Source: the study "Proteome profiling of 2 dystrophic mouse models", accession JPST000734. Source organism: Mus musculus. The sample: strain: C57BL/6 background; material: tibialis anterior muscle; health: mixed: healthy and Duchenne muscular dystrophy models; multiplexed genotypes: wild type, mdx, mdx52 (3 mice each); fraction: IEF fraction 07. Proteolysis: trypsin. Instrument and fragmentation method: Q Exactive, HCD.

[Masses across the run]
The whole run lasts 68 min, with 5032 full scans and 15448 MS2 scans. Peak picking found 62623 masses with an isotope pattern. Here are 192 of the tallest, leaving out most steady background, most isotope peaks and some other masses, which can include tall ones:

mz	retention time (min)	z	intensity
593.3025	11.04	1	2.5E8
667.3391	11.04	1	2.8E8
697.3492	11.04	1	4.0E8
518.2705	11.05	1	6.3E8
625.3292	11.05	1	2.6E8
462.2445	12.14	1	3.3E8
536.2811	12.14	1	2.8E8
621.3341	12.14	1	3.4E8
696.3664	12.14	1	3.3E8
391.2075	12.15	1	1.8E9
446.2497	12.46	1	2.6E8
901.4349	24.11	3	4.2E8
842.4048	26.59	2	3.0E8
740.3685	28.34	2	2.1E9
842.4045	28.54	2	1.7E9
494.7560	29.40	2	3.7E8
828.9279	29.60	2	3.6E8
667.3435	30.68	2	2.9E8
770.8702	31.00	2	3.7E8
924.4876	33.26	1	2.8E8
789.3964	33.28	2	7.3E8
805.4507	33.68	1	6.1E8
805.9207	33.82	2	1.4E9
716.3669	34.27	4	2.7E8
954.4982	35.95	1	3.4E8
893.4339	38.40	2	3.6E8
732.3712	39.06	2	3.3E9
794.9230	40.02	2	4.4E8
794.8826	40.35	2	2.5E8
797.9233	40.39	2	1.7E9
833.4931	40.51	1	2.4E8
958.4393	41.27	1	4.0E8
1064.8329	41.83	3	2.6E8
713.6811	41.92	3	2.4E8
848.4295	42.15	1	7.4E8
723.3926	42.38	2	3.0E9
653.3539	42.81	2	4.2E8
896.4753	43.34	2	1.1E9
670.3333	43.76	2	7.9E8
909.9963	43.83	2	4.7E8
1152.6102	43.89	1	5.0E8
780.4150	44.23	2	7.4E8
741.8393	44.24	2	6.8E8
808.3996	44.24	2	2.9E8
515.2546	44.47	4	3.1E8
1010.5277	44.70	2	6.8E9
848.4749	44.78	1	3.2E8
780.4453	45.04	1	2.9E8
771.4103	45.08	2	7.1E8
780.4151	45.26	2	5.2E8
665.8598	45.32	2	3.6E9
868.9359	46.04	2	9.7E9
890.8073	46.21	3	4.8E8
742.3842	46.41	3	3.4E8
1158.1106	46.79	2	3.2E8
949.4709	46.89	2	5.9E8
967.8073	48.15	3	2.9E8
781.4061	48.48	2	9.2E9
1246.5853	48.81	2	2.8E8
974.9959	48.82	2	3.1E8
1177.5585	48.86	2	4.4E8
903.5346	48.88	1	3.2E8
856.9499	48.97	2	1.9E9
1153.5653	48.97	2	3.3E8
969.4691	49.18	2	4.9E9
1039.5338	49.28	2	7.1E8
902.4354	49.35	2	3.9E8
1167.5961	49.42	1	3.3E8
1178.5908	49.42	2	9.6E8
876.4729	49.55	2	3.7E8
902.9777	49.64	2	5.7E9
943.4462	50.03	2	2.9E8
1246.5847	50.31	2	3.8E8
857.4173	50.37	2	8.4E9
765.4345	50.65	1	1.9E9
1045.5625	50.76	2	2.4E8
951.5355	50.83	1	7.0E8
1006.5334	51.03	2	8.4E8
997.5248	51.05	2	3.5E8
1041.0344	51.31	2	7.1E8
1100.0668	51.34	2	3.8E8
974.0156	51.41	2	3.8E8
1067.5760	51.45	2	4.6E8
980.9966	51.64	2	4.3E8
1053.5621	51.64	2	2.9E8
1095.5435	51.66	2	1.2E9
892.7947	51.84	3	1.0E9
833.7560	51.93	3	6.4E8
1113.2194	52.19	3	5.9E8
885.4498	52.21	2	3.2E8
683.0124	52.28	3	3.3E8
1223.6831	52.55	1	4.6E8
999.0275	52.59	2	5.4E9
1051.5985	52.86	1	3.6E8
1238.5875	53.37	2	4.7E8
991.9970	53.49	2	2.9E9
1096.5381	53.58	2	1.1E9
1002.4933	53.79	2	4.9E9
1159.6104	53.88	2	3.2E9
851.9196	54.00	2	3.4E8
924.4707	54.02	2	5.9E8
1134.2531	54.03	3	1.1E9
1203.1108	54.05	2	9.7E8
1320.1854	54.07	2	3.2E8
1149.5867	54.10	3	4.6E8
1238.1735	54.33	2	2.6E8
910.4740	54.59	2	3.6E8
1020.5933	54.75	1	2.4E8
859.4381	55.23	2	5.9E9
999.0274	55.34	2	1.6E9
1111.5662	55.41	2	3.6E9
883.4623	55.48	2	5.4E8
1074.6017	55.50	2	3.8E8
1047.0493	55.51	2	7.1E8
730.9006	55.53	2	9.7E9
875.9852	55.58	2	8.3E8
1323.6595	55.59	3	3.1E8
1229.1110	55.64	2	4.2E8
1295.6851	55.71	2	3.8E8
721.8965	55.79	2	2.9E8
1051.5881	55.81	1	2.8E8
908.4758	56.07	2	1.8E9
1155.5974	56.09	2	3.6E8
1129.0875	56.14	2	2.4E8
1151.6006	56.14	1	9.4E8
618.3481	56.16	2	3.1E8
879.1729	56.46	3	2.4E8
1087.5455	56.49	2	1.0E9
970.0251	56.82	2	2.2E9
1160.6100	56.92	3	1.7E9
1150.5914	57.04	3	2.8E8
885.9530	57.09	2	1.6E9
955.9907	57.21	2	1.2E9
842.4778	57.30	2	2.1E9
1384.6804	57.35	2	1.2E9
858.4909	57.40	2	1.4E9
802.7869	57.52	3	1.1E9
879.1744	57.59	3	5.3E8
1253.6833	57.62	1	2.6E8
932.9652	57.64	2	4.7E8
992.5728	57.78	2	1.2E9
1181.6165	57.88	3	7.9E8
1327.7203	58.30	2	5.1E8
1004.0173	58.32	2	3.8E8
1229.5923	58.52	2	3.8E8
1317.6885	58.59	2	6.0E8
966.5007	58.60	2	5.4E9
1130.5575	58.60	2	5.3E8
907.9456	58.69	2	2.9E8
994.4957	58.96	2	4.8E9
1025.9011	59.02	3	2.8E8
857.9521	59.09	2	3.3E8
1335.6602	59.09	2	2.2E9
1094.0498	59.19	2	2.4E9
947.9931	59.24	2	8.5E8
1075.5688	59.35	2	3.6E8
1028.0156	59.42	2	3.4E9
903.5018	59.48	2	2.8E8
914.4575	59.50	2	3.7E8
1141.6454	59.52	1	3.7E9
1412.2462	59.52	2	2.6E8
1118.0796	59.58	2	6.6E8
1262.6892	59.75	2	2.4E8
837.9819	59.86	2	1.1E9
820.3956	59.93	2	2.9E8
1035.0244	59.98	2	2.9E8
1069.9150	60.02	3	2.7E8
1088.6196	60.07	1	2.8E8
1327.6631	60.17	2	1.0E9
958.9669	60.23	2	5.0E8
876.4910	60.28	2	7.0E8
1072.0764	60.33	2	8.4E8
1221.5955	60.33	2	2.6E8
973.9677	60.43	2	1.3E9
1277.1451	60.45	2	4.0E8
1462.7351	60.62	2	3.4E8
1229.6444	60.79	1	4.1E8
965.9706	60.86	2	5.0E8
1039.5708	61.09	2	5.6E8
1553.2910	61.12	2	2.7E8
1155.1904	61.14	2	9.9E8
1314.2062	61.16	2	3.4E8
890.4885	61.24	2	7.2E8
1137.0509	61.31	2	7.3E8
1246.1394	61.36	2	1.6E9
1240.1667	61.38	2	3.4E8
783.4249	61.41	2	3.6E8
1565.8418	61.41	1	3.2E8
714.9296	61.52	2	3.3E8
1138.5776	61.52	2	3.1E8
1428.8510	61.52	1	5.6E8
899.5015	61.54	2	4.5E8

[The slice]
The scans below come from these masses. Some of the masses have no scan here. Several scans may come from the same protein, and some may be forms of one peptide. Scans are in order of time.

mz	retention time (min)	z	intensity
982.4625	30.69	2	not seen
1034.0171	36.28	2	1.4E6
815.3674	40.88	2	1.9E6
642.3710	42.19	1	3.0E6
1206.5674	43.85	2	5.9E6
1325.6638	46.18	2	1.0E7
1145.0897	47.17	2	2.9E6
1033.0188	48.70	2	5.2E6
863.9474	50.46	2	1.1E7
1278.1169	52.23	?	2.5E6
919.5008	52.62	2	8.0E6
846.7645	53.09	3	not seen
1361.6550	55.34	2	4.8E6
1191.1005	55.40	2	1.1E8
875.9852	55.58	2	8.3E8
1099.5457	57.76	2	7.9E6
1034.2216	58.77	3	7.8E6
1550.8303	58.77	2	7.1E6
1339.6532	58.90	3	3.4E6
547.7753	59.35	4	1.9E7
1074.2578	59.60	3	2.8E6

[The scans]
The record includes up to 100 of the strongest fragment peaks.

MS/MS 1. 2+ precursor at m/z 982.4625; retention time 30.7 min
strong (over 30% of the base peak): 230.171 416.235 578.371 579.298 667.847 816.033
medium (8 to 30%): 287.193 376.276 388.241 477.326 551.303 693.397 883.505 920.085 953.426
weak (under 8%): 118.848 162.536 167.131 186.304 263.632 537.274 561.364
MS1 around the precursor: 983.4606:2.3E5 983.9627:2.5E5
Identified fragments:
ion	m/z
whole tag	230.17
b1	287.19
y1	376.28
a2	388.24
b2	416.24
y2	477.33
a3	551.30
y3	578.37
b3	579.30
y4	693.40
b6	953.43
Candidates: {"[+229.1629]-GEYVC[+57.0215]DC[+57.0215]GTDTTK[+229.1629]": "almost certain, 99%"}
Source protein: Titin (Ttn, A2ASS6)

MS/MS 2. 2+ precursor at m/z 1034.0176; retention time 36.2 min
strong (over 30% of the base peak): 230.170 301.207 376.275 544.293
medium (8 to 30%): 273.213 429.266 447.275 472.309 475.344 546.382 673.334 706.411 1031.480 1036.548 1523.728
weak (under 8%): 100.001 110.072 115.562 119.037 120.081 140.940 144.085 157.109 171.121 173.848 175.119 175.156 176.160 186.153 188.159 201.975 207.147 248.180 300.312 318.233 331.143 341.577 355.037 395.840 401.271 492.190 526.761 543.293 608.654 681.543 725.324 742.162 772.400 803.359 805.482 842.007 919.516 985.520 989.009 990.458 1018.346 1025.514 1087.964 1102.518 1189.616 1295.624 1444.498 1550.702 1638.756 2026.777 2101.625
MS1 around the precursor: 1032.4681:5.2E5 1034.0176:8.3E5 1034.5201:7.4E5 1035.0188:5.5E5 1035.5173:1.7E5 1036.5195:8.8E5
Identified fragments:
ion	m/z
whole tag	230.17
a1	273.21
b1	301.21
AC[+57.0215]V internal	331.14
y1	376.28
a2	401.27
b2	429.27
y2	475.34
b3	544.29
y3	546.38
b4	673.33
y4	706.41
b5	772.40
y5	805.48
p-NH3 2+	1025.51
b8	1031.48
y7	1036.55
b9	1102.52
y10	1295.62
y12	1523.73
y13	1638.76
Candidates: {"[+229.1629]-AQN[+0.9840]EVGSDAC[+57.0215]VC[+57.0215]AVK[+229.1629]": "almost certain, 99%"}
Source protein: Titin (Ttn, A2ASS6)

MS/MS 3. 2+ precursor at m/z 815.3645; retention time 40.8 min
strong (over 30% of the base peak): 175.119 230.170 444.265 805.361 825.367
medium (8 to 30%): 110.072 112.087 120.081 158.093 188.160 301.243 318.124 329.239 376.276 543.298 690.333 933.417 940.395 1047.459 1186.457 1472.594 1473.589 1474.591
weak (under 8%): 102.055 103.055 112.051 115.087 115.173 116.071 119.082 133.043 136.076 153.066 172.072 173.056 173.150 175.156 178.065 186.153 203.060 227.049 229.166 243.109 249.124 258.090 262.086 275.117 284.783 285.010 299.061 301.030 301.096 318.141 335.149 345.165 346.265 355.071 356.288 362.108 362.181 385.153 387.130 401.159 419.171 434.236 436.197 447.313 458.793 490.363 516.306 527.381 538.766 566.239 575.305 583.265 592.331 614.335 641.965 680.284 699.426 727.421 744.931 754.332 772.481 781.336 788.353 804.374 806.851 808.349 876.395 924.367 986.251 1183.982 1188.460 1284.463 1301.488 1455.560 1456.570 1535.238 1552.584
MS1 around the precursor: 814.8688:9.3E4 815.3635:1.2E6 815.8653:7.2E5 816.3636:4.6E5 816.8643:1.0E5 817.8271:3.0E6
Identified fragments:
ion	m/z
Imm-R-NH3	112.09
Imm-F	120.08
Imm-C(cam)	133.04
y1-NH3	158.09
GN internal	172.07
y1	175.12
whole tag	230.17
AGN internal	243.11
FT internal	249.12
TC[+57.0215] internal	262.09
a1	301.24
y2-NH3	318.12
b1	329.24
y2	335.15
y3-NH3	419.17
y3	436.20
b2	444.27
y4-NH3	566.24
b3	575.31
y4	583.27
y5-NH3	680.28
b4	690.33
y6	754.33
b5	805.36
p-NH3 2+	806.85
y7	825.37
b6	876.40
b7	933.42
y8	940.40
b8	1047.46
y10	1186.46
y11-NH3	1284.46
y11	1301.49
Candidates: {"[+229.1629]-VDMN[+0.9840]DAGNFTC[+57.0215]R": "almost certain, 99%"}
Source protein: Titin (Ttn, A2ASS6)

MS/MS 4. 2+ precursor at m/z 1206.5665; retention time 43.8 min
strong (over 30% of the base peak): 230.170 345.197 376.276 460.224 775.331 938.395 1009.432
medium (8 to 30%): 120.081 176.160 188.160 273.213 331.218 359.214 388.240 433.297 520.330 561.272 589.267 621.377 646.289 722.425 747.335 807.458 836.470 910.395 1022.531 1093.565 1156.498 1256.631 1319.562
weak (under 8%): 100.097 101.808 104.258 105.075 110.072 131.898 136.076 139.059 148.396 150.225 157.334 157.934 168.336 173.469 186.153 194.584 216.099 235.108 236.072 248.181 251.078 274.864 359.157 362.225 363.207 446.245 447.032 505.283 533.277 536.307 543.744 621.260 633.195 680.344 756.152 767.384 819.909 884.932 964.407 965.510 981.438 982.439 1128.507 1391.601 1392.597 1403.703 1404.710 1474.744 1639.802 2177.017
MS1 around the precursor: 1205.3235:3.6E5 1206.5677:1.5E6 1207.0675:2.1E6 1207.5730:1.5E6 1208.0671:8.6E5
Identified fragments:
ion	m/z
Imm-F	120.08
Imm-Y	136.08
NT internal	216.10
whole tag	230.17
YA internal	235.11
b1	345.20
y1	376.28
y2	433.30
b2	460.22
y3	520.33
a3	561.27
b3	589.27
y4	621.38
b4	646.29
y5	722.43
a5	747.34
b5	775.33
y6	836.47
a6	910.40
b6	938.40
y7	965.51
a7	981.44
a7 13C	982.44
b7	1009.43
y8	1022.53
y9	1093.57
a8	1128.51
b8	1156.50
y10	1256.63
b9	1319.56
y11	1403.70
y11 13C	1404.71
y12	1474.74
Candidates: {"[+229.1629]-DDEGEYAFYAGENTTSGK[+229.1629]": "almost certain, 99%"}
Source protein: Titin (Ttn, A2ASS6)

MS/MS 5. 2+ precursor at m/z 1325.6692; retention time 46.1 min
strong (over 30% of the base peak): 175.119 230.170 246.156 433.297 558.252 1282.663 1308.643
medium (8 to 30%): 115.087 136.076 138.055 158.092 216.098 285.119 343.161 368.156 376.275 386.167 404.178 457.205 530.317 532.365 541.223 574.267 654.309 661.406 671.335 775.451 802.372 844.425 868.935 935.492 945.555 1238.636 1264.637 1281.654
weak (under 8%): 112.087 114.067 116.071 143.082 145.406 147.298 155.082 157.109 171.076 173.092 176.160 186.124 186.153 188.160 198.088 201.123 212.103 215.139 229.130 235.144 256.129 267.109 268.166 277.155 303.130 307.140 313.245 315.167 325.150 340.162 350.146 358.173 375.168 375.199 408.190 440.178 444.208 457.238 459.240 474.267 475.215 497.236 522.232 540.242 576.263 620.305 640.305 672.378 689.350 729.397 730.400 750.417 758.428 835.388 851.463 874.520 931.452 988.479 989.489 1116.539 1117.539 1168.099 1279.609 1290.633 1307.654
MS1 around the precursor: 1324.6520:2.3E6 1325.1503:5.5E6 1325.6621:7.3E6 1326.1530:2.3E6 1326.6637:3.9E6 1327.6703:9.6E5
Identified fragments:
ion	m/z
Imm-Y	136.08
whole tag	230.17
y1	376.28
y2	433.30
y3	532.37
b9 2+	640.31
y4	661.41
b3	672.38
b4	729.40
b4 13C	730.40
y5-NH3	758.43
y5	775.45
b5	844.43
y6	874.52
b6	931.45
y7	945.56
b7	988.48
b7 13C	989.49
b8	1116.54
b8 13C	1117.54
b9	1279.61
Candidates: {"[+229.1629]-VDK[+100.0160]GDSGQYTC[+57.0215]YAVNEVGK[+229.1629] via the M+2 peak": "highly likely, 90%"}
Source protein: Titin (Ttn, A2ASS6)

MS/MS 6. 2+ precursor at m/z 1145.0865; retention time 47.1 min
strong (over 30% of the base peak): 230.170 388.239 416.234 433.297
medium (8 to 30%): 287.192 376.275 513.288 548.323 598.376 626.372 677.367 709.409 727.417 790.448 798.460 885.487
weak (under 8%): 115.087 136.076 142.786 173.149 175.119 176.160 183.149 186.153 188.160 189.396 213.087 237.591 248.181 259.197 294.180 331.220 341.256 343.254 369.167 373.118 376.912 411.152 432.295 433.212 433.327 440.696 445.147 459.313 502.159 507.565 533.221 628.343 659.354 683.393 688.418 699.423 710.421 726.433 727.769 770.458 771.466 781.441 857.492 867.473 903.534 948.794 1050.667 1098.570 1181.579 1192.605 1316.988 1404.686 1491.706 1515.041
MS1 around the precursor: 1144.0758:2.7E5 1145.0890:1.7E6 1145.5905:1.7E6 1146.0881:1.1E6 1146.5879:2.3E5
Identified fragments:
ion	m/z
PD internal	213.09
whole tag	230.17
a1	259.20
b1	287.19
PDC[+57.0215] internal	373.12
y1	376.28
a2	388.24
b2	416.23
y2	433.30
PDC[+57.0215]E internal	502.16
b3	513.29
y3	548.32
a4	598.38
b4	626.37
y4-H2O	659.35
y4	677.37
a5	699.42
b5-H2O	709.41
b5	727.42
a6	770.46
y5	790.45
b6	798.46
a7	857.49
b7-H2O	867.47
b7	885.49
y6	903.53
y8	1192.61
y10	1404.69
y11	1491.71
Candidates: {"[+229.1629]-GEPLTASPDC[+57.0215]EIIEDGK[+229.1629]": "almost certain, 99%"}
Source protein: Titin (Ttn, A2ASS6)

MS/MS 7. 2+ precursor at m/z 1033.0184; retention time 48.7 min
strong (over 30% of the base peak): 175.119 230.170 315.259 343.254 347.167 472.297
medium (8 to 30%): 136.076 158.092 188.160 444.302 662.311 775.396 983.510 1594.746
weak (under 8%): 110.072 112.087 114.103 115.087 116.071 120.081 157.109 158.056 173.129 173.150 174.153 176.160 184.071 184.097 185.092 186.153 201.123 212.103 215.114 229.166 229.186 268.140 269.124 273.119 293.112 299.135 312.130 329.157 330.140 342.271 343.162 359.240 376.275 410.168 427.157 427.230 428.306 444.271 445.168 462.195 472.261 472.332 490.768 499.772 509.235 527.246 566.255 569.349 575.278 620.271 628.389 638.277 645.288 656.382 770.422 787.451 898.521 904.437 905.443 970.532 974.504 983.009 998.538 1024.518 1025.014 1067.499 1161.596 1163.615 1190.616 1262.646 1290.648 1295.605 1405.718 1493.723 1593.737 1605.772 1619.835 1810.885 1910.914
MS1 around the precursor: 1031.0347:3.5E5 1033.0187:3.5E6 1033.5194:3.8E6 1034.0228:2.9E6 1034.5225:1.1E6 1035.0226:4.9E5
Identified fragments:
ion	m/z
Imm-R-NH3	112.09
Imm-Y	136.08
y1-H2O	157.11
y1-NH3	158.09
IS-CO internal	173.13
y1	175.12
PS internal	185.09
IS internal	201.12
whole tag	230.17
y2-NH3	273.12
YE internal	293.11
PSN internal	299.14
a1	315.26
y3-H2O	329.16
y3-NH3	330.14
NK[+100.0160] internal	343.16
b1	343.25
y3	347.17
a2	444.30
y4-NH3	445.17
y4	462.20
b2	472.30
PSNK[+100.0160] internal	527.25
b3	569.35
y5	575.28
a4	628.39
y6-NH3	645.29
b4	656.38
y6	662.31
b5	770.42
y7	775.40
y8	904.44
y8 13C	905.44
b6	998.54
y9	1067.50
b7	1161.60
a8	1262.65
b8	1290.65
y10	1295.61
y13	1593.74
y13 13C	1594.75
Candidates: {"[+229.1629]-LEPSNK[+100.0160]YEISIDGDR": "highly likely, 90%"}
Source protein: Titin (Ttn, A2ASS6)

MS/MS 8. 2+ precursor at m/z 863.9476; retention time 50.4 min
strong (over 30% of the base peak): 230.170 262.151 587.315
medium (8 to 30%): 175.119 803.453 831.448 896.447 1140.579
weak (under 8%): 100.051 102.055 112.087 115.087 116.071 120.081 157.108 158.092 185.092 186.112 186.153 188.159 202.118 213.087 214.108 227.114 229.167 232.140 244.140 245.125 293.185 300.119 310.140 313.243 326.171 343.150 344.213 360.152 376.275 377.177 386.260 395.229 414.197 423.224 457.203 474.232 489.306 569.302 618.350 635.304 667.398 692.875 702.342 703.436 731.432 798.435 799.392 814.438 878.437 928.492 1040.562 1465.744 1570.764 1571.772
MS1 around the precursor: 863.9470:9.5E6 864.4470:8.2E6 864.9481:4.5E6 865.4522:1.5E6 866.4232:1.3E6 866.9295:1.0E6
Identified fragments:
ion	m/z
Imm-E	102.06
Imm-R-NH3	112.09
y1-H2O	157.11
y1-NH3	158.09
y1	175.12
PD-CO internal	185.09
PD internal	213.09
whole tag	230.17
y2-H2O	244.14
y2-NH3	245.13
y2	262.15
PDS internal	300.12
PPD internal	310.14
K[+100.0160]P internal	326.17
y3-NH3	360.15
y3	377.18
K[+100.0160]PP internal	423.22
y4-NH3	457.20
y4	474.23
y5-H2O	569.30
y5	587.32
PPDIPD internal	635.30
y6	702.34
y7	799.39
a4	803.45
b4	831.45
y8-H2O	878.44
y8	896.45
b5	928.49
b7	1140.58
b10	1465.74
Candidates: {"[+229.1629]-LEMK[+100.0160]PPDIPDSR": "more likely than not, 80%", "something unlisted": "less likely, 20%"}
Source protein: Titin (Ttn, A2ASS6), if the peptide is right

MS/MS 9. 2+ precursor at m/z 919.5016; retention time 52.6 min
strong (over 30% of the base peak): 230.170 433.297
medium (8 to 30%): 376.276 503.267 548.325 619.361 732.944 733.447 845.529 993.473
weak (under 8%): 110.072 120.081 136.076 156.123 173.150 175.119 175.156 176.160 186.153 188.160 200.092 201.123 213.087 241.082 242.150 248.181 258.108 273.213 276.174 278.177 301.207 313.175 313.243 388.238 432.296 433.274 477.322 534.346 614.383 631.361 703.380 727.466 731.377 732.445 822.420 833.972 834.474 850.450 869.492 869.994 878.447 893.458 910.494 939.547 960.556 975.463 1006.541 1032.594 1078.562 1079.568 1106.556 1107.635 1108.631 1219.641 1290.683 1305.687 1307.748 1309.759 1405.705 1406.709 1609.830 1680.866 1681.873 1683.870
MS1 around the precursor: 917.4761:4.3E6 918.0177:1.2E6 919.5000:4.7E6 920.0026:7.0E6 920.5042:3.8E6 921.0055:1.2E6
Identified fragments:
ion	m/z
Imm-F	120.08
whole tag	230.17
a1	273.21
b1	301.21
y1	376.28
b2	388.24
y2	433.30
b3	503.27
y3	548.33
y4	619.36
a4	703.38
b4	731.38
y5	732.45
y6	845.53
a5	850.45
b5	878.45
p-H2O 2+	910.49
y7	960.56
b6-H2O	975.46
b6	993.47
a7	1078.56
a7 13C	1079.57
b7	1106.56
y8	1107.64
y8 13C	1108.63
b8	1219.64
b9	1290.68
b10	1405.71
b10 13C	1406.71
Candidates: {"[+229.1629]-ASDK[+100.0160]FDIIADGK[+229.1629]": "highly likely, 90%"}
Source protein: Titin (Ttn, A2ASS6)

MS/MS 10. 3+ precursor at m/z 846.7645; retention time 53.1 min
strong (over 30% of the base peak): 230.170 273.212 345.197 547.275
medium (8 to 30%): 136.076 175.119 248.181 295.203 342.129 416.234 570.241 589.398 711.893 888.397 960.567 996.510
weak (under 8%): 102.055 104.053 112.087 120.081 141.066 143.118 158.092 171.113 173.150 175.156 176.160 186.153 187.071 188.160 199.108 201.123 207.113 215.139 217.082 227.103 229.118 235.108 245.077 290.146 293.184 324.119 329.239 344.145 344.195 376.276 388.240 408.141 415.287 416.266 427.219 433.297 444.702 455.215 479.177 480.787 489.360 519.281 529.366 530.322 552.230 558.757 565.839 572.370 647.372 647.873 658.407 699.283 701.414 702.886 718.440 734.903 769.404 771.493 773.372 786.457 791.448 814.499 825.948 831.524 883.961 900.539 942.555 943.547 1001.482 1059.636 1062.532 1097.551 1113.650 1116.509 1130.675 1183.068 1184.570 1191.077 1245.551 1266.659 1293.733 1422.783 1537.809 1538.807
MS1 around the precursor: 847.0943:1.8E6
Identified fragments:
ion	m/z
Imm-E	102.06
Imm-M	104.05
Imm-R-NH3	112.09
Imm-Y	136.08
AV-CO internal	143.12
y1-NH3	158.09
AV internal	171.11
y1	175.12
EG internal	187.07
PE-CO internal	199.11
DI-CO internal	201.12
YA-CO internal	207.11
ED-CO internal	217.08
PE internal	227.10
DI internal	229.12
whole tag	230.17
YA internal	235.11
ED internal	245.08
y3 2+	295.20
PED-H2O internal	324.12
PED internal	342.13
DID internal	344.15
b1	345.20
a2	388.24
DEY internal	408.14
GK[+229.1629] internal	415.29
b2	416.23
y5 2+	416.27
PEDI internal	455.22
DEYA internal	479.18
y6 2+	480.79
a3	519.28
y7 2+	530.32
b3	547.28
y8 2+	565.84
PEDID internal	570.24
y3-NH3	572.37
y3	589.40
y9 2+	647.37
y9 2+ 13C	647.87
PEDIDE internal	699.28
y4-NH3	701.41
y10-H2O 2+	702.89
y10 2+	711.89
y4	718.44
y11 2+	769.40
b5	773.37
y5-NH3	814.50
y12 2+	825.95
y5	831.52
b6	888.40
y6-H2O	942.56
y6-NH3	943.55
y6	960.57
y15 2+	996.51
b7	1001.48
y7	1059.64
y17 2+	1097.55
y8-NH3	1113.65
b8	1116.51
y8	1130.68
b9	1245.55
y9	1293.73
y10	1422.78
y11	1537.81
y11 13C	1538.81
Candidates: {"[+229.1629]-N[+0.9840]AMPEDIDEYAVEIEGK[+229.1629]R": "almost certain, 99%"}
Source protein: Titin (Ttn, A2ASS6)

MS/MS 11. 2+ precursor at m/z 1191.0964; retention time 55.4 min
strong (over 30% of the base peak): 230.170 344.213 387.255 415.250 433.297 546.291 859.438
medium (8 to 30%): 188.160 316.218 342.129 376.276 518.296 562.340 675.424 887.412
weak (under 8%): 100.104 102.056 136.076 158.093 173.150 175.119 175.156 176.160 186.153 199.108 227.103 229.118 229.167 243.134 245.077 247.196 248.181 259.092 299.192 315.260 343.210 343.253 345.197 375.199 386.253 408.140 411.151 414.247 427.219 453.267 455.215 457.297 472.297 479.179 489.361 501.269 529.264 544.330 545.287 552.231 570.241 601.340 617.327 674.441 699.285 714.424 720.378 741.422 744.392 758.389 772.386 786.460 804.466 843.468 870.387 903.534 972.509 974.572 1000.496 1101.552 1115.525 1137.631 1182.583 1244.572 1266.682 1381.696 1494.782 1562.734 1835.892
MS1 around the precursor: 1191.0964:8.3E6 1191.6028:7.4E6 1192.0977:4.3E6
Identified fragments:
ion	m/z
Imm-E	102.06
Imm-Y	136.08
PE-CO internal	199.11
PE internal	227.10
DI internal	229.12
whole tag	230.17
EI internal	243.13
ED internal	245.08
a1	316.22
PED internal	342.13
b1	344.21
y1	376.28
a2	387.26
DEY internal	408.14
b2	415.25
y2	433.30
PEDI internal	455.22
DEYA internal	479.18
a3	518.30
b3-NH3	529.26
y3-H2O	544.33
b3	546.29
y3	562.34
PEDID internal	570.24
y4	675.42
PEDIDE internal	699.29
a5	744.39
b5	772.39
y5-H2O	786.46
y5	804.47
b6-NH3	870.39
b6	887.41
y6	903.53
y7	974.57
b7	1000.50
b8	1115.53
y8	1137.63
p-NH3 2+	1182.58
b9	1244.57
y9	1266.68
y10	1381.70
y11	1494.78
Candidates: {"[+229.1629]-NAMPEDIDEYAVEIEGK[+229.1629]": "almost certain, 99%"}
Source protein: Titin (Ttn, A2ASS6)

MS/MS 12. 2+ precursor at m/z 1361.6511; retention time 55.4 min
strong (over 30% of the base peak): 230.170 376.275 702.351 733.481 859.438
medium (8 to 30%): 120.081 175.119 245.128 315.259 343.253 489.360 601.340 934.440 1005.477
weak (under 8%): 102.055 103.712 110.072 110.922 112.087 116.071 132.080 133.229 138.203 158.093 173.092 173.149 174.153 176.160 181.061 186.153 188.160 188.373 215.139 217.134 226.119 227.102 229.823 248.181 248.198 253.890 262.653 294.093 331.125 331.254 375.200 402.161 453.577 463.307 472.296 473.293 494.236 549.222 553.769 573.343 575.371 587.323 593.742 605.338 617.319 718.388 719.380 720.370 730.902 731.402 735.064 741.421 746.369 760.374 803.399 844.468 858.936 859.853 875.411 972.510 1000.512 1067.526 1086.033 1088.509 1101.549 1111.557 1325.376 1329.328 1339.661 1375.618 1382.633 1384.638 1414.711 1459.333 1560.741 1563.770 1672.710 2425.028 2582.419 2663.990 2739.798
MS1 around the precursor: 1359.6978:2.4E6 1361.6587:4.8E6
Identified fragments:
ion	m/z
Imm-E	102.06
Imm-F	120.08
whole tag	230.17
y1	376.28
y2	489.36
b2	587.32
b3	702.35
y4	733.48
b4	803.40
b5	934.44
b6	1005.48
b7-H2O	1088.51
b9	1382.63
Candidates: {"[+229.1629]-EK[+100.0160]DTMATFEC[+57.0215]ETSEPFIK[+229.1629] via the M+1 peak": "highly likely, 90%"}
Source protein: Titin (Ttn, A2ASS6)

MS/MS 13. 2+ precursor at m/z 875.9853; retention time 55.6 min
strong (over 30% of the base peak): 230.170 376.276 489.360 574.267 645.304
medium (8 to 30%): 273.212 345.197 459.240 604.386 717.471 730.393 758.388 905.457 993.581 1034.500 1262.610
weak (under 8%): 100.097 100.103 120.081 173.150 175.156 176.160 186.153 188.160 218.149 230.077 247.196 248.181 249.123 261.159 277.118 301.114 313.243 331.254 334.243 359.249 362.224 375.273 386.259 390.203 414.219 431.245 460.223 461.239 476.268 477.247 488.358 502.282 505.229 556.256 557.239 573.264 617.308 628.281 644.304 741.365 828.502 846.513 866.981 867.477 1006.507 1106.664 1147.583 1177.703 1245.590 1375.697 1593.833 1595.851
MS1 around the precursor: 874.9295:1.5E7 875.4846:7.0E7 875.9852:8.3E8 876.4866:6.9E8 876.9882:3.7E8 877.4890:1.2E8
Identified fragments:
ion	m/z
Imm-F	120.08
ND internal	230.08
whole tag	230.17
FE-CO internal	249.12
IF internal	261.16
FE internal	277.12
NDA internal	301.11
b1	345.20
y1-NH3	359.25
y1	376.28
IFE internal	390.20
a2	431.25
b2	459.24
AIFE internal	461.24
y2	489.36
FEID internal	505.23
b3-H2O	556.26
b3-NH3	557.24
b3	574.27
y3	604.39
a4	617.31
b4-NH3	628.28
b4	645.30
y4	717.47
a5	730.39
b5-NH3	741.37
b5	758.39
y5-H2O	828.50
y5	846.51
p-H2O 2+	866.98
p-NH3 2+	867.48
b6	905.46
y6	993.58
a7	1006.51
b7	1034.50
y7	1106.66
b8	1147.58
y8	1177.70
b9-NH3	1245.59
b9	1262.61
b10	1375.70
Candidates: {"[+229.1629]-DNDAIFEIDIK[+229.1629]": "almost certain, 99%"}
Source protein: Titin (Ttn, A2ASS6)

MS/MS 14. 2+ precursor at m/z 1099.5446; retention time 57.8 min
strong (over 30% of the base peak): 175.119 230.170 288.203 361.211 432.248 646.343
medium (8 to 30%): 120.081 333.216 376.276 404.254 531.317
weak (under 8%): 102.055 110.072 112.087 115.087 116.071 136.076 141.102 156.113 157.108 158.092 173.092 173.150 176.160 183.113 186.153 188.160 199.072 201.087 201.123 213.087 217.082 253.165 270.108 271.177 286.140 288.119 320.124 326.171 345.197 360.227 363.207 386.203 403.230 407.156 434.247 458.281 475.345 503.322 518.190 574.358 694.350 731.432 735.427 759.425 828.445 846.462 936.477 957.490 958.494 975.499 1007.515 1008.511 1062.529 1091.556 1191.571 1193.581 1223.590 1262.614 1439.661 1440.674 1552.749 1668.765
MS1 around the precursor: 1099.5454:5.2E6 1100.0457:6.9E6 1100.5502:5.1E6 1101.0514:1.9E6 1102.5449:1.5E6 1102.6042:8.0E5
Identified fragments:
ion	m/z
Imm-E	102.06
Imm-R-NH3	112.09
Imm-F	120.08
y1-H2O	157.11
y1-NH3	158.09
EA-CO internal	173.09
y1	175.12
IS-H2O internal	183.11
SE-H2O internal	199.07
EA internal	201.09
IS internal	201.12
SE internal	217.08
whole tag	230.17
SEA-H2O internal	270.11
y2-NH3	271.18
AVD internal	286.14
SEA internal	288.12
y2	288.20
GFD internal	320.12
a1	333.22
b1	361.21
y3-NH3	386.20
y3	403.23
a2	404.25
SGFD internal	407.16
b2	432.25
a3	503.32
b3	531.32
b4	646.34
y6	694.35
a5	731.43
b5	759.43
b6-H2O	828.45
b6	846.46
y8	936.48
b7-H2O	957.49
b7-H2O 13C	958.49
b7	975.50
y9	1007.52
y9 13C	1008.51
b8	1062.53
b9	1191.57
y11	1223.59
b10	1262.61
y13	1439.66
y13 13C	1440.67
y14	1552.75
Candidates: {"[+229.1629]-MAVDISESEAIESGFDIR": "almost certain, 99%"}
Source protein: Titin (Ttn, A2ASS6)

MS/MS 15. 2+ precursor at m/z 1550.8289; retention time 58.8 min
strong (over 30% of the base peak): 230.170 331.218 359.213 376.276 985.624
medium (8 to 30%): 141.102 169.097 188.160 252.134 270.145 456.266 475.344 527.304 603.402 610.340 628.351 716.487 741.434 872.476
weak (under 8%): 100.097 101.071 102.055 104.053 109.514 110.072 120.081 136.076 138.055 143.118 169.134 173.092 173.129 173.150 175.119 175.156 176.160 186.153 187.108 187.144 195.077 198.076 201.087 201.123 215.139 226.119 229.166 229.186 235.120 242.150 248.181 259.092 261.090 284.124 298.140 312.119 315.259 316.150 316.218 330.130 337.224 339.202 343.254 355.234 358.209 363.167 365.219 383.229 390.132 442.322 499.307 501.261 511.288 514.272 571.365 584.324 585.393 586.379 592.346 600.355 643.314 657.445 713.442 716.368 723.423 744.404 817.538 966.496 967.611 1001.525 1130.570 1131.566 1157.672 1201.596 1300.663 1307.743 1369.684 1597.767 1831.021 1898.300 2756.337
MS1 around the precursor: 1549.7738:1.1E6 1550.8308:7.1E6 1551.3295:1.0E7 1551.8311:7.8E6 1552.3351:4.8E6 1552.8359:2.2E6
Identified fragments:
ion	m/z
Imm-Q	101.07
Imm-E	102.06
Imm-M	104.05
PA-CO internal	141.10
PA internal	169.10
AT internal	173.09
SI-CO internal	173.13
VS internal	187.11
TI-CO internal	187.14
EA internal	201.09
SI internal	201.12
TI internal	215.14
whole tag	230.17
LQ internal	242.15
PAT-H2O internal	252.13
EE internal	259.09
ME internal	261.09
PAT internal	270.15
DPA internal	284.12
SID-H2O internal	298.14
EEA-H2O internal	312.12
SID internal	316.15
EEA internal	330.13
a1	331.22
b1	359.21
y1	376.28
PATI internal	383.23
MEE internal	390.13
b2	456.27
y2	475.34
a3	499.31
PATLQ internal	511.29
PATIM internal	514.27
b3	527.30
y3-H2O	585.39
y3-NH3	586.38
a4	600.36
y3	603.40
b4-H2O	610.34
b4	628.35
PATIME internal	643.31
a5	713.44
y4	716.49
b5-H2O	723.42
b5	741.43
y5	817.54
b6	872.48
y7-H2O	967.61
y7	985.62
b7	1001.53
b8	1130.57
b8 13C	1131.57
y9	1157.67
b9	1201.60
b10	1300.66
b11-H2O	1369.68
Candidates: {"[+229.1629]-EPATIMEEAVSIDVTQGDPATLQVK[+229.1629]": "almost certain, 99%"}
Source protein: Titin (Ttn, A2ASS6)

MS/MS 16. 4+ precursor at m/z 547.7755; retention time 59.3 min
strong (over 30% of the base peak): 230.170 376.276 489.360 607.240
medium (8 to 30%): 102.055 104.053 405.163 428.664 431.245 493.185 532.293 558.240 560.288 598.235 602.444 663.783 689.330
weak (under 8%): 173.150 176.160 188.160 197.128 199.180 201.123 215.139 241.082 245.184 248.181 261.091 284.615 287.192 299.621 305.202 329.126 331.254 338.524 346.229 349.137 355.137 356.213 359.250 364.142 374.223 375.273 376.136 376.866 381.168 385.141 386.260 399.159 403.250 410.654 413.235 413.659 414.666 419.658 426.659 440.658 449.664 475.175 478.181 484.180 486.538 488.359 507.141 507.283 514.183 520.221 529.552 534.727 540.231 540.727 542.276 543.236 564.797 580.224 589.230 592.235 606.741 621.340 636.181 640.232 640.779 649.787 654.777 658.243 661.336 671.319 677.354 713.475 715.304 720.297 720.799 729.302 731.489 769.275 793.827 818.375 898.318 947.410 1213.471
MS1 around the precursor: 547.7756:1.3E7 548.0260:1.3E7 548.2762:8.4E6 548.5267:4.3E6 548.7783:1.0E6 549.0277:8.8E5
Identified fragments: no ion series assigned
Candidates: no peptide assigned

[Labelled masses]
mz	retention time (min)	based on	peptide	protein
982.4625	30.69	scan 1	[+229.1629]-GEYVC[+57.0215]DC[+57.0215]GTDTTK[+229.1629]	Ttn
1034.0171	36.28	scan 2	[+229.1629]-AQN[+0.9840]EVGSDAC[+57.0215]VC[+57.0215]AVK[+229.1629]	Ttn
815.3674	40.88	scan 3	[+229.1629]-VDMN[+0.9840]DAGNFTC[+57.0215]R	Ttn
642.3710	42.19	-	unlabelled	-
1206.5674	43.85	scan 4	[+229.1629]-DDEGEYAFYAGENTTSGK[+229.1629]	Ttn
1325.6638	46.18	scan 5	[+229.1629]-VDK[+100.0160]GDSGQYTC[+57.0215]YAVNEVGK[+229.1629] via the M+2 peak	Ttn
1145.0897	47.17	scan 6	[+229.1629]-GEPLTASPDC[+57.0215]EIIEDGK[+229.1629]	Ttn
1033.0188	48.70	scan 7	[+229.1629]-LEPSNK[+100.0160]YEISIDGDR	Ttn
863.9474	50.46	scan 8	[+229.1629]-LEMK[+100.0160]PPDIPDSR (uncertain)	Ttn, if the peptide is right
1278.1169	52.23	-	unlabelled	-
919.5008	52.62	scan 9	[+229.1629]-ASDK[+100.0160]FDIIADGK[+229.1629]	Ttn
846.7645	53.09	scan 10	[+229.1629]-N[+0.9840]AMPEDIDEYAVEIEGK[+229.1629]R	Ttn
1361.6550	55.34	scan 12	[+229.1629]-EK[+100.0160]DTMATFEC[+57.0215]ETSEPFIK[+229.1629] via the M+1 peak	Ttn
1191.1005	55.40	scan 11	[+229.1629]-NAMPEDIDEYAVEIEGK[+229.1629]	Ttn
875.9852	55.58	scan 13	[+229.1629]-DNDAIFEIDIK[+229.1629]	Ttn
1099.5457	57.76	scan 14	[+229.1629]-MAVDISESEAIESGFDIR	Ttn
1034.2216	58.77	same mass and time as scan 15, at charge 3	[+229.1629]-EPATIMEEAVSIDVTQGDPATLQVK[+229.1629]	Ttn
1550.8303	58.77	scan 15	[+229.1629]-EPATIMEEAVSIDVTQGDPATLQVK[+229.1629]	Ttn
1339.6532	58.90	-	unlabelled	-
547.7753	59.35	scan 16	unlabelled	-
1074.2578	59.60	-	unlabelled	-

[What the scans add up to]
- Scans 1, 2, 3, 4, 5, 6, 7, 9, 10, 11, 12, 13, 14 and 15: 14 peptides of Titin (Ttn, A2ASS6). These scans cover residues 1281-1298, 2193-2210, 2603-2620, 5063-5074, 5465-5489, 6479-6493, 9103-9121, 9558-9568, 9585-9599, 13157-13174, 13315-13326, 13518-13530 and 13576-13592 of its 35213 residues. Scan 8 may belong here too.